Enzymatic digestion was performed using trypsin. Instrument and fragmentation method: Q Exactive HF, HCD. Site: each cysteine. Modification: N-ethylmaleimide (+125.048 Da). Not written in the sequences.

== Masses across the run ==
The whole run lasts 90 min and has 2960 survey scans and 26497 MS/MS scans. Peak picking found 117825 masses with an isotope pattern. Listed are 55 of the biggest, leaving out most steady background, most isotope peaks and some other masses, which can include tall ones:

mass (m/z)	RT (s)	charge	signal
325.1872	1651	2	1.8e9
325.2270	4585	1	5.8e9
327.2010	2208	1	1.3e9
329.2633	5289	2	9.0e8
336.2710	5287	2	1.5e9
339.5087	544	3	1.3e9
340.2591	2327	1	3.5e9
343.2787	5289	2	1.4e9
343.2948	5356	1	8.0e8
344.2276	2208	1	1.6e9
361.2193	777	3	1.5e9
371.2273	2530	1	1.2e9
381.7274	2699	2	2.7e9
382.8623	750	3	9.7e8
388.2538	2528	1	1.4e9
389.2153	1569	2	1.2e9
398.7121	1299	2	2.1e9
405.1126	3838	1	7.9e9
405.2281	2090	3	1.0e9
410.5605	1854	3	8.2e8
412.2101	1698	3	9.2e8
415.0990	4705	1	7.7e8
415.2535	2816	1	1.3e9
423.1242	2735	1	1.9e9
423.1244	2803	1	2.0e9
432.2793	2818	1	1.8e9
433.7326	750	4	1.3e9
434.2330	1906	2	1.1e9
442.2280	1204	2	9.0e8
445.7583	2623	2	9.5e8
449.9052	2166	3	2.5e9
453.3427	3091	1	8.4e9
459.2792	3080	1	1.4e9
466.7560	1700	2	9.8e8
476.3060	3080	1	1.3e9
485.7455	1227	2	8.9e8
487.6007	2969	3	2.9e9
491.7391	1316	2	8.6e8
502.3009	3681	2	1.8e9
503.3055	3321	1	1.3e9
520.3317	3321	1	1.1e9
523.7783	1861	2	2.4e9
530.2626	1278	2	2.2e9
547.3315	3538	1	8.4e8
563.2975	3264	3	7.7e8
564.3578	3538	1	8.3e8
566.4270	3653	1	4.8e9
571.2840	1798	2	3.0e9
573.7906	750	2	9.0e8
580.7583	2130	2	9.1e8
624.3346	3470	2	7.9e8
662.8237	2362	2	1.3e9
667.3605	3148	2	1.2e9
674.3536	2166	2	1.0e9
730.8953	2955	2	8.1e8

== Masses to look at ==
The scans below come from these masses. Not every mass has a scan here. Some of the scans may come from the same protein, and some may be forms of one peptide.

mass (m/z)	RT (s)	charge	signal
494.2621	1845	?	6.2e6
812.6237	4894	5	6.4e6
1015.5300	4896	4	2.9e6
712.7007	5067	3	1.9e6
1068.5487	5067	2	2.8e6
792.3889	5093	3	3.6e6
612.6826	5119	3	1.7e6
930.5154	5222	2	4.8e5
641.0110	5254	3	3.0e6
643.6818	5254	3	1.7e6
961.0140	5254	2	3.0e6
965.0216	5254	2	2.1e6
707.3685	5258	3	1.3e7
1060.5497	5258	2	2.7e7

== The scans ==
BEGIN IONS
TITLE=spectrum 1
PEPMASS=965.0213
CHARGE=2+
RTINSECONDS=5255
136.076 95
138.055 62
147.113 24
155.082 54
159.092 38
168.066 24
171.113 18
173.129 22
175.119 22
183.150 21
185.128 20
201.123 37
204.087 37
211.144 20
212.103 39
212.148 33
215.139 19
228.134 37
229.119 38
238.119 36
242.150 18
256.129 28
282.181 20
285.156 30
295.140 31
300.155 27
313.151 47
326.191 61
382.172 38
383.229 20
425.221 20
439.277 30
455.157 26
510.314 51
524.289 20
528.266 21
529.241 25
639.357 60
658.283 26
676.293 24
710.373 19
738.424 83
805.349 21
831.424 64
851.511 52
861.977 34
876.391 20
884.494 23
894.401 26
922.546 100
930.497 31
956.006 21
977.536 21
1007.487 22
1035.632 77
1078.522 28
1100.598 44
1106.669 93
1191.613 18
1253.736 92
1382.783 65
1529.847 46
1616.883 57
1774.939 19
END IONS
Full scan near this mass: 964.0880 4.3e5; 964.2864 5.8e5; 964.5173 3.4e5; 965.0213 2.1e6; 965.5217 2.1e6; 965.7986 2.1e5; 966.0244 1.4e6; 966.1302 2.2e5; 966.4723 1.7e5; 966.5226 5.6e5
Match: GPGTSFEFALAIVEALNGK[Label:13C(6)15N(2)]
Chance of being right: 90%
Assignments: 212.148 y2, 326.191 y3, 439.277 y4, 510.314 y5, 639.357 y6, 738.424 y7, 851.511 y8, 922.546 y9, 1035.632 y10, 1106.669 y11, 1253.736 y12, 1382.783 y13, 1529.847 y14, 1616.883 y15, 1774.939 y17, 155.082 b2, 212.103 b3, 313.151 b4, 676.293 b7, 894.401 b9, 1007.487 b10, 1078.522 b11, 1191.613 b12, 295.140 b4-H2O, 382.172 b5-H2O, 529.241 b6-H2O, 658.283 b7-H2O, 805.349 b8-H2O, 876.391 b9-H2O, 285.156 a4, 956.006 parent-H2O++, 185.128 int(AL), 201.123 int(VE-CO), 228.134 int(LN), 229.119 int(VE), 238.119 int(PGT-H2O), 256.129 int(PGT), 300.155 int(VEA)

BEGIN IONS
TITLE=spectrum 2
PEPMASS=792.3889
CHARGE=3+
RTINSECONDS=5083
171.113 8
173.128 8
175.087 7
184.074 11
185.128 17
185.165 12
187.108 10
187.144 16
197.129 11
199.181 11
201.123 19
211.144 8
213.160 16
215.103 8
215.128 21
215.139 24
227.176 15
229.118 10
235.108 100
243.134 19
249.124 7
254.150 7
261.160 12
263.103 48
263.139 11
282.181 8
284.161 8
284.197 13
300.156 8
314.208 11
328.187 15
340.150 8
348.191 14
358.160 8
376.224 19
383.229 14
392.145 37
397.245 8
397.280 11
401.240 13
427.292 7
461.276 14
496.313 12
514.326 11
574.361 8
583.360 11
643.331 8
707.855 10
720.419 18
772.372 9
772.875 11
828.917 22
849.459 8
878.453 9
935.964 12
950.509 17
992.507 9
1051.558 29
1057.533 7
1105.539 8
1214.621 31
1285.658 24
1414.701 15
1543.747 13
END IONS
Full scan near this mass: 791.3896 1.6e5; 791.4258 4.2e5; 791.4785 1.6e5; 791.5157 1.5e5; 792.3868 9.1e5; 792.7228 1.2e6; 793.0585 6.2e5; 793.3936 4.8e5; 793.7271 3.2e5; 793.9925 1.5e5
Match: DFELDVLEEAYTTEHWLVR[Label:13C(6)15N(4)]
Chance of being right: 99%
Assignments: 185.128 y1, 284.197 y2, 397.280 y3, 583.360 y4, 720.419 y5, 849.459 y6, 950.509 y7, 1051.558 y8, 1214.621 y9, 1285.658 y10, 643.331 y10++, 1414.701 y11, 707.855 y11++, 1543.747 y12, 772.372 y12++, 828.917 y13++, 878.453 y14++, 935.964 y15++, 992.507 y16++, 263.103 b2, 392.145 b3, 235.108 a2, 185.165 int(VL-CO), 187.108 int(DV-CO), 201.123 int(LD-CO), 213.160 int(VL), 215.103 int(DV), 215.139 int(EL-CO), 229.118 int(LD), 243.134 int(EL), 328.187 int(LDV), 340.150 int(ELD-H2O), 358.160 int(ELD), 772.875 y12++ M+1

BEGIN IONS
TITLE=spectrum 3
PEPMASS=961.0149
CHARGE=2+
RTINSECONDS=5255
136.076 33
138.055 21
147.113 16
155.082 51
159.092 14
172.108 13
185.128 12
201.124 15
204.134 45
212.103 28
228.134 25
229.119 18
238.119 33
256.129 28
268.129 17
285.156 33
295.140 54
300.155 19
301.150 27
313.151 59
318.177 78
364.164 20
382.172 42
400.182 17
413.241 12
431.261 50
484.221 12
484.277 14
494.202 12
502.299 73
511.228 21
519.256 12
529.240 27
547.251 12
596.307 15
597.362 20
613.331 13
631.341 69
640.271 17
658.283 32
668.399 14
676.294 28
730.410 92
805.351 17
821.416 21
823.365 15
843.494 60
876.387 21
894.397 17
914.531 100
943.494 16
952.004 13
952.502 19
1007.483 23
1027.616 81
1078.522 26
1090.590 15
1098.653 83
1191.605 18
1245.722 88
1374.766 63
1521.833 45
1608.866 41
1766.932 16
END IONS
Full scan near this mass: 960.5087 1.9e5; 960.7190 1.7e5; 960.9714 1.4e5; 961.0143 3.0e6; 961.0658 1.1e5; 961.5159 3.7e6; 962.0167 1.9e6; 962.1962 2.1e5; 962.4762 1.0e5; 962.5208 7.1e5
Relative to scan 1, this peptide measures about 8.01 Da lighter. The peaks in common include that scan's b2, b3, b4, b7, b9, b10, b11 and b12. Shifted by that mass: scan 1's y2 to 204.134, y3 to 318.177, y4 to 431.261, y5 to 502.299, y6 to 631.341.
Match: GPGTSFEFALAIVEALNGK
Chance of being right: 90%
Assignments: 147.113 y1, 204.134 y2, 318.177 y3, 431.261 y4, 502.299 y5, 631.341 y6, 730.410 y7, 843.494 y8, 914.531 y9, 1027.616 y10, 1098.653 y11, 1245.722 y12, 1374.766 y13, 1521.833 y14, 1608.866 y15, 1766.932 y17, 155.082 b2, 212.103 b3, 313.151 b4, 400.182 b5, 547.251 b6, 676.294 b7, 823.365 b8, 894.397 b9, 1007.483 b10, 1078.522 b11, 1191.605 b12, 301.150 y3-NH3, 613.331 y6-H2O, 295.140 b4-H2O, 382.172 b5-H2O, 529.240 b6-H2O, 658.283 b7-H2O, 805.351 b8-H2O, 876.387 b9-H2O, 285.156 a4, 519.256 a6, 952.004 parent-H2O++, 952.502 parent-NH3++, 185.128 int(AL), 201.124 int(VE-CO), 228.134 int(LN), 229.119 int(VE), 238.119 int(PGT-H2O), 256.129 int(PGT), 300.155 int(VEA), 413.241 int(AIVE)

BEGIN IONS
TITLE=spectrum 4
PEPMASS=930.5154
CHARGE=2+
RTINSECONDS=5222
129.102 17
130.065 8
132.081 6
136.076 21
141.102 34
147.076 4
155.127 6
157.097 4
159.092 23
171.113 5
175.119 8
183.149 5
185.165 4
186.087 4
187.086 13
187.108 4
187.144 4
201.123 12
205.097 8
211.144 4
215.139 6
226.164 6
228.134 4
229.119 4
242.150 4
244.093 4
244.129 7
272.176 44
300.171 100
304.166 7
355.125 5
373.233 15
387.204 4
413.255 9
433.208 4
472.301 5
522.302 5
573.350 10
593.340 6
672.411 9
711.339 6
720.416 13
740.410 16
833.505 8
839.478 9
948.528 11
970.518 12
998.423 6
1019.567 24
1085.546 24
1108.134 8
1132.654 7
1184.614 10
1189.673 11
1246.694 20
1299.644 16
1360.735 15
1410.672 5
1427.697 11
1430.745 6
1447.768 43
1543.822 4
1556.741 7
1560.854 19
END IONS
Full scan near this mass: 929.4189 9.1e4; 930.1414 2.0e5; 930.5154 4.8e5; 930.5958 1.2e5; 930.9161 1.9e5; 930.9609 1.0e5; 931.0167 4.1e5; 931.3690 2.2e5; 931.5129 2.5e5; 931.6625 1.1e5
Match: LWISNGGLADIFTVFAK[Label:13C(6)15N(2)]
Chance of being right: 99%
Assignments: 155.127 y1, 226.164 y2, 373.233 y3, 472.301 y4, 573.350 y5, 720.416 y6, 833.505 y7, 948.528 y8, 1019.567 y9, 1132.654 y10, 1189.673 y11, 1246.694 y12, 1360.735 y13, 1447.768 y14, 1560.854 y15, 300.171 b2, 413.255 b3, 1430.745 y14-NH3, 1543.822 y15-NH3, 272.176 a2, 171.113 int(GL), 201.123 int(IS), 228.134 int(GGL), 229.119 int(DI), 242.150 int(GLA), 387.204 int(WIS), 159.092 imm W

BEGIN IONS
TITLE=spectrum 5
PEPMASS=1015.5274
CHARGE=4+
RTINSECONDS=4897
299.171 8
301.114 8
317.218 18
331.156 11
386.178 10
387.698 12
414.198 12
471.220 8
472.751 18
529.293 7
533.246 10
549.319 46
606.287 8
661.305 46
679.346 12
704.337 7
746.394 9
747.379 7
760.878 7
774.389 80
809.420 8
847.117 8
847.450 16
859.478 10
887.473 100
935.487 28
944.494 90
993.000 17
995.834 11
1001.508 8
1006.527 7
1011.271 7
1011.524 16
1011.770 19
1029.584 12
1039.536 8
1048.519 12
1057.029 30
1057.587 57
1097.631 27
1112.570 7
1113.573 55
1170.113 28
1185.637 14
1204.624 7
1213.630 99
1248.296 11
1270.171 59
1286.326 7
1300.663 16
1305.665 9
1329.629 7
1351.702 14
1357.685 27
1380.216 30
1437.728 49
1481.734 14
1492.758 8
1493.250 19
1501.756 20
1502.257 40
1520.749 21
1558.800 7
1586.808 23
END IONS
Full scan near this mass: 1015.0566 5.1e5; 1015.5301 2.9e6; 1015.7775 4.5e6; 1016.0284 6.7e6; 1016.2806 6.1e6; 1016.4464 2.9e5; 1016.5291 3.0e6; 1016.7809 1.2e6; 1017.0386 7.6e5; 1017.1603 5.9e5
Match: RNDFQLIGIQDGYLSLLQDSGEVREDLRLPEGDLGK
Chance of being right: 99%
Assignments: 317.218 y3, 1097.631 y10, 549.319 y10++, 935.487 y17++, 993.000 y18++, 1057.029 y19++, 1113.573 y20++, 1170.113 y21++, 1213.630 y22++, 809.420 y22+++, 1270.171 y23++, 847.117 y23+++, 1351.702 y24++, 1380.216 y25++, 1437.728 y26++, 1501.756 y27++, 1001.508 y27+++, 1586.808 y29++, 386.178 b3, 533.246 b4, 661.305 b5, 331.156 b5++, 774.389 b6, 387.698 b6++, 887.473 b7, 944.494 b8, 472.751 b8++, 1057.587 b9, 529.293 b9++, 1185.637 b10, 1300.663 b11, 1357.685 b12, 679.346 b12++, 1520.749 b13, 760.878 b13++, 1481.734 b26++, 1248.296 b33+++, 1048.519 y19-NH3++, 1204.624 y22-H2O++, 1492.758 y27-H2O++, 1493.250 y27-NH3++, 746.394 a6, 859.478 a7, 1029.584 a9, 1011.271 parent-NH3++++, 299.171 int(GIQ), 301.114 int(QDG), 414.198 int(GIQD), 847.450 y23+++ M+1, 1011.524 parent-NH3++++ M+1, 1011.770 parent-NH3++++ M+2, 1502.257 y27++ M+1

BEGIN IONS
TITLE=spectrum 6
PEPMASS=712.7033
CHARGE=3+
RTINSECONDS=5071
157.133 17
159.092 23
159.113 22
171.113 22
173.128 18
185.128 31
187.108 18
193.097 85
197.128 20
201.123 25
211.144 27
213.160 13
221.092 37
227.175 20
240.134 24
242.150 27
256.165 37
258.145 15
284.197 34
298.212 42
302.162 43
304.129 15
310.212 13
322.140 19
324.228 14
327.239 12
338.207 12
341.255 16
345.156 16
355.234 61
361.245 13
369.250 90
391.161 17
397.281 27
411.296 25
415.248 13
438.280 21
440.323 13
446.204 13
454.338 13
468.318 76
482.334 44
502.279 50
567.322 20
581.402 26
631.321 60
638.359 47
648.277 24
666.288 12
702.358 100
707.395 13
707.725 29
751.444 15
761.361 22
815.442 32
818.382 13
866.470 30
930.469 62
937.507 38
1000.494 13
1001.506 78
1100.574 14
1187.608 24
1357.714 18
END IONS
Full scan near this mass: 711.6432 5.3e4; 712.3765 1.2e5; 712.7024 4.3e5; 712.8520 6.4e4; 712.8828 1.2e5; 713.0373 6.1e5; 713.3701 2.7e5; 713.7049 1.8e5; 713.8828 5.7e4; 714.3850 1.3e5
Match: GYTSWAIGLSVADLAESIM[Oxidation]K[Label:13C(6)15N(2)]
Chance of being right: 90%
Assignments: 302.162 y2, 415.248 y3, 502.279 y4, 631.321 y5, 702.358 y6, 815.442 y7, 930.469 y8, 1001.506 y9, 1100.574 y10, 1187.608 y11, 1357.714 y13, 221.092 b2, 322.140 b3, 666.288 b6, 438.280 y4-CH4SO, 567.322 y5-CH4SO, 638.359 y6-CH4SO, 751.444 y7-CH4SO, 866.470 y8-CH4SO, 937.507 y9-CH4SO, 304.129 b3-H2O, 391.161 b4-H2O, 648.277 b6-H2O, 761.361 b7-H2O, 818.382 b8-H2O, 193.097 a2, 157.133 int(AI-CO), 159.113 int(SV-CO), 171.113 int(IG), 173.128 int(LS-CO), 185.128 int(AI), 187.108 int(SV), 201.123 int(LS), 240.134 int(GLS-H2O), 242.150 int(AIG), 258.145 int(GLS), 284.197 int(IGL), 345.156 int(SWA), 355.234 int(AIGL), 446.204 int(TSWA), 159.092 imm W

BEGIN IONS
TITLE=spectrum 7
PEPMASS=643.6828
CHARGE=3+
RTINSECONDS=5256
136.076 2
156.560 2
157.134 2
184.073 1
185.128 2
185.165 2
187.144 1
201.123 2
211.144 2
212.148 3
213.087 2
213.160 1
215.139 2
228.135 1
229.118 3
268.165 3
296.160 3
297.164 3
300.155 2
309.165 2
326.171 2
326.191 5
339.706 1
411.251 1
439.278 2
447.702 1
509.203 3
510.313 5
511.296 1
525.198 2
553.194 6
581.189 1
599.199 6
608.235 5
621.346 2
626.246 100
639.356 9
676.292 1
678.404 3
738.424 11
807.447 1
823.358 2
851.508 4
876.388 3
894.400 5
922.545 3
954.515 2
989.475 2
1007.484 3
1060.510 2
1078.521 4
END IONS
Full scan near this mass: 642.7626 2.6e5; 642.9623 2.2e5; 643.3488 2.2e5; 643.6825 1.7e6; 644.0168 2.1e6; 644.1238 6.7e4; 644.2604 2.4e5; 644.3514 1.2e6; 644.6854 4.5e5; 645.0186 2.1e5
Same neutral mass as scan 1, in a different charge state and at about the same time. Shared peaks include that scan's y2, y3, y4, y5, y6, y7, y8 and y9.
Match: GPGTSFEFALAIVEALNGK[Label:13C(6)15N(2)]
Chance of being right: 90%
Assignments: 212.148 y2, 326.191 y3, 439.278 y4, 510.313 y5, 639.356 y6, 738.424 y7, 851.508 y8, 922.545 y9, 676.292 b7, 823.358 b8, 894.400 b9, 1007.484 b10, 1078.521 b11, 309.165 y3-NH3, 621.346 y6-H2O, 876.388 b9-H2O, 989.475 b10-H2O, 1060.510 b11-H2O, 300.155 int(VEA)

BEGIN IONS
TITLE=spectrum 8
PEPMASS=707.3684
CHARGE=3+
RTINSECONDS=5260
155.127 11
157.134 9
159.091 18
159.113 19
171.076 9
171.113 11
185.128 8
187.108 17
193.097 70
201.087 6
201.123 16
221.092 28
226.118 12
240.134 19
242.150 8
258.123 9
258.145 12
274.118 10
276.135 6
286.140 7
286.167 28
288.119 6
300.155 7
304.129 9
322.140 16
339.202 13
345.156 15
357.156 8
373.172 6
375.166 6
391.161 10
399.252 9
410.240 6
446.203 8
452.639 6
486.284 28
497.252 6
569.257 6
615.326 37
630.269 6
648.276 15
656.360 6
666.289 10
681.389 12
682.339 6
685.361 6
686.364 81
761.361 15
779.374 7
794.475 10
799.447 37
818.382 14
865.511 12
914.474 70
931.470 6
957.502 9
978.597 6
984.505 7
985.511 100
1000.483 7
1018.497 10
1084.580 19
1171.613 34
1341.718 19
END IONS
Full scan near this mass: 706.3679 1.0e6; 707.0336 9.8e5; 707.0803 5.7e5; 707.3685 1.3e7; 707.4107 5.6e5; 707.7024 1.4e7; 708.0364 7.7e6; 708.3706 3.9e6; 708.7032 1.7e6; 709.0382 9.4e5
Against scan 6, the neutral mass is about 16.00 Da lighter. Shared peaks include scan 6's b2, b3 and b6. Moved by the same mass: that scan's y3 to 399.252, y4 to 486.284, y5 to 615.326, y6 to 686.364, y7 to 799.447.
Match: GYTSWAIGLSVADLAESIMK[Label:13C(6)15N(2)]
Chance of being right: 99%
Assignments: 155.127 y1, 286.167 y2, 399.252 y3, 486.284 y4, 615.326 y5, 686.364 y6, 799.447 y7, 914.474 y8, 985.511 y9, 1084.580 y10, 1171.613 y11, 1341.718 y13, 221.092 b2, 322.140 b3, 666.289 b6, 779.374 b7, 304.129 b3-H2O, 391.161 b4-H2O, 648.276 b6-H2O, 761.361 b7-H2O, 818.382 b8-H2O, 931.470 b9-H2O, 1018.497 b10-H2O, 193.097 a2, 157.134 int(AI-CO), 159.113 int(SV-CO), 171.113 int(IG), 185.128 int(AI), 187.108 int(SV), 201.087 int(AE), 201.123 int(LS), 240.134 int(GLS-H2O), 242.150 int(AIG), 258.123 int(WA), 258.145 int(GLS), 274.118 int(SW), 286.140 int(VAD), 288.119 int(AES), 300.155 int(ADL), 345.156 int(SWA), 357.156 int(TSW-H2O), 373.172 int(SVAD), 375.166 int(TSW), 446.203 int(TSWA), 159.091 imm W

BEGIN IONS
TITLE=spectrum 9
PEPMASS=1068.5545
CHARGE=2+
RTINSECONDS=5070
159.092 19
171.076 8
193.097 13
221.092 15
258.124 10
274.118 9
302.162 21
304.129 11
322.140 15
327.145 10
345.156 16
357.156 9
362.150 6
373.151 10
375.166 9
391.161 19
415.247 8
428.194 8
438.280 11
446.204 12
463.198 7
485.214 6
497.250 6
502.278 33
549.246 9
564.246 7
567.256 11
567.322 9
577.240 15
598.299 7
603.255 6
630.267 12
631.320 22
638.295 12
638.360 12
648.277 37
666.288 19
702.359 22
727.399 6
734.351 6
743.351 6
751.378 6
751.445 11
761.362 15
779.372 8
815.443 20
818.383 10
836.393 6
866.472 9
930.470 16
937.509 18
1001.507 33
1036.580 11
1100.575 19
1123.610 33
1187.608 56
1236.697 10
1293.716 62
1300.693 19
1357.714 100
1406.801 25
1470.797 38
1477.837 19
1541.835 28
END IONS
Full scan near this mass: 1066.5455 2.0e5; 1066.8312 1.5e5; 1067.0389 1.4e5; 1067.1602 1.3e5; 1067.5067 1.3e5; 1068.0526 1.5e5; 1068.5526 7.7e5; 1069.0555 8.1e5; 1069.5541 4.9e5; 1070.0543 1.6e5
The same neutral mass as scan 6, in a different charge state and at about the same time. Shared peaks include scan 6's y5, y6, y7, y8, y9, y10, y11 and y13.
Match: GYTSWAIGLSVADLAESIM[Oxidation]K[Label:13C(6)15N(2)]
Chance of being right: 90%
Assignments: 302.162 y2, 415.247 y3, 502.278 y4, 631.320 y5, 702.359 y6, 815.443 y7, 930.470 y8, 1001.507 y9, 1100.575 y10, 1187.608 y11, 1300.693 y12, 1357.714 y13, 1470.797 y14, 1541.835 y15, 221.092 b2, 322.140 b3, 666.288 b6, 779.372 b7, 836.393 b8, 438.280 y4-CH4SO, 567.322 y5-CH4SO, 638.360 y6-CH4SO, 751.445 y7-CH4SO, 866.472 y8-CH4SO, 937.509 y9-CH4SO, 1036.580 y10-CH4SO, 1123.610 y11-CH4SO, 1236.697 y12-CH4SO, 1293.716 y13-CH4SO, 1406.801 y14-CH4SO, 1477.837 y15-CH4SO, 304.129 b3-H2O, 391.161 b4-H2O, 577.240 b5-H2O, 648.277 b6-H2O, 761.362 b7-H2O, 818.383 b8-H2O, 193.097 a2, 638.295 a6, 751.378 a7, 258.124 int(WA), 274.118 int(SW), 327.145 int(SWA-H2O), 345.156 int(SWA), 357.156 int(TSW-H2O), 375.166 int(TSW), 446.204 int(TSWA), 159.092 imm W

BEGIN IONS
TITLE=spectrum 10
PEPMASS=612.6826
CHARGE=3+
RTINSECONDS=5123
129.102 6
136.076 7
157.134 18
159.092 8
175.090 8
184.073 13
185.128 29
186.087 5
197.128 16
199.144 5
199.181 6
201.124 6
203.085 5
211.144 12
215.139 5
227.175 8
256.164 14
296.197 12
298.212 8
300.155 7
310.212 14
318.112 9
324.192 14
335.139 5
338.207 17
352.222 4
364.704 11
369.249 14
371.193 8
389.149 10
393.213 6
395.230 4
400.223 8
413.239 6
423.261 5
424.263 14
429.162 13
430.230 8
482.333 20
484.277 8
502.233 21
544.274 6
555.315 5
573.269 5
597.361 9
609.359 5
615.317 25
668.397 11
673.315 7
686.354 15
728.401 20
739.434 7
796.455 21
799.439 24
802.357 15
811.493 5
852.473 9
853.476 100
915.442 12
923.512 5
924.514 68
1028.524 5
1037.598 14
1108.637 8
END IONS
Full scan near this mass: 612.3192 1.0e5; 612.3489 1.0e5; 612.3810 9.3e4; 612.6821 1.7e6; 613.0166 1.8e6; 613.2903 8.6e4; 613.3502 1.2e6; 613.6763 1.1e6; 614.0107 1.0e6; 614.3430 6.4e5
Match: MADAIILAIAGGQELLAR[Label:13C(6)15N(4)]
Chance of being right: 99%
Assignments: 185.128 y1, 256.164 y2, 369.249 y3, 482.333 y4, 739.434 y6, 796.455 y7, 853.476 y8, 924.514 y9, 1037.598 y10, 1108.637 y11, 203.085 b2, 318.112 b3, 389.149 b4, 502.233 b5, 615.317 b6, 728.401 b7, 799.439 b8, 352.222 y3-NH3, 175.090 a2, 186.087 int(GQ), 199.181 int(II-CO), 227.175 int(II), 298.212 int(AII), 300.155 int(DAI), 371.193 int(QEL), 413.239 int(DAII), 484.277 int(QELL)

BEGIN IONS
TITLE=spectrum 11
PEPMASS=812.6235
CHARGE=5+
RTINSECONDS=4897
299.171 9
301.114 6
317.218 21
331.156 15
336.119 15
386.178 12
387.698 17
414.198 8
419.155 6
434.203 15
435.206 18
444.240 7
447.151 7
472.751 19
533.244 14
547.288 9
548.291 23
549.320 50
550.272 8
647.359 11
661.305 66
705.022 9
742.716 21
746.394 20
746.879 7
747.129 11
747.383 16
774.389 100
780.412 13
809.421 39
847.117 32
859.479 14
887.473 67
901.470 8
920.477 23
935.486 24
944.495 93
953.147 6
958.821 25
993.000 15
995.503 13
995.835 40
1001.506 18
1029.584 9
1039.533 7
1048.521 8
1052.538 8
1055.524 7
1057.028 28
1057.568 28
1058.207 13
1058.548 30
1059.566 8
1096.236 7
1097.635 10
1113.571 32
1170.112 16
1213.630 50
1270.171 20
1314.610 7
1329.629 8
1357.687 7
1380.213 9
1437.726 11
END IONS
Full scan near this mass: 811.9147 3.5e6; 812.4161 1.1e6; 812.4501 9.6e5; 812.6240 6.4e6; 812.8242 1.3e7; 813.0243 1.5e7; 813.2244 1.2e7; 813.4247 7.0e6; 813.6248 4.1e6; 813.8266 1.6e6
The same neutral mass as scan 5, at another charge and at about the same time. Shared peaks include scan 5's y21++, y22++, y22+++, y23++, y23+++, y25++, y26++ and y27+++.
Match: RNDFQLIGIQDGYLSLLQDSGEVREDLRLPEGDLGK
Chance of being right: 99%
Assignments: 317.218 y3, 1097.635 y10, 549.320 y10++, 935.486 y17++, 993.000 y18++, 1057.028 y19++, 705.022 y19+++, 1113.571 y20++, 742.716 y20+++, 1170.112 y21++, 780.412 y21+++, 1213.630 y22++, 809.421 y22+++, 1270.171 y23++, 847.117 y23+++, 901.470 y24+++, 1380.213 y25++, 920.477 y25+++, 1437.726 y26++, 958.821 y26+++, 1001.506 y27+++, 1058.207 y29+++, 386.178 b3, 533.244 b4, 661.305 b5, 331.156 b5++, 774.389 b6, 387.698 b6++, 887.473 b7, 444.240 b7++, 944.495 b8, 472.751 b8++, 1357.687 b12, 1048.521 y19-NH3++, 746.394 a6, 859.479 a7, 299.171 int(GIQ), 301.114 int(QDG), 336.119 int(DGY), 414.198 int(GIQD), 1058.548 y29+++ M+1

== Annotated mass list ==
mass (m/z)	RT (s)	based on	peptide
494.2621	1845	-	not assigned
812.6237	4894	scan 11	RNDFQLIGIQDGYLSLLQDSGEVREDLRLPEGDLGK
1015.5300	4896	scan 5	RNDFQLIGIQDGYLSLLQDSGEVREDLRLPEGDLGK
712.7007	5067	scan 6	GYTSWAIGLSVADLAESIM[Oxidation]K[Label:13C(6)15N(2)]
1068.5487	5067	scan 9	GYTSWAIGLSVADLAESIM[Oxidation]K[Label:13C(6)15N(2)]
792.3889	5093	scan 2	DFELDVLEEAYTTEHWLVR[Label:13C(6)15N(4)]
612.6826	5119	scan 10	MADAIILAIAGGQELLAR[Label:13C(6)15N(4)]
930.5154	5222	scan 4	LWISNGGLADIFTVFAK[Label:13C(6)15N(2)]
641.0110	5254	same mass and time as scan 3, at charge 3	GPGTSFEFALAIVEALNGK
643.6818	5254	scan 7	GPGTSFEFALAIVEALNGK[Label:13C(6)15N(2)]
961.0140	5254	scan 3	GPGTSFEFALAIVEALNGK
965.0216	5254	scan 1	GPGTSFEFALAIVEALNGK[Label:13C(6)15N(2)]
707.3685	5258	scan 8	GYTSWAIGLSVADLAESIMK[Label:13C(6)15N(2)]
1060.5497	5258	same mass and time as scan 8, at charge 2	GYTSWAIGLSVADLAESIMK[Label:13C(6)15N(2)]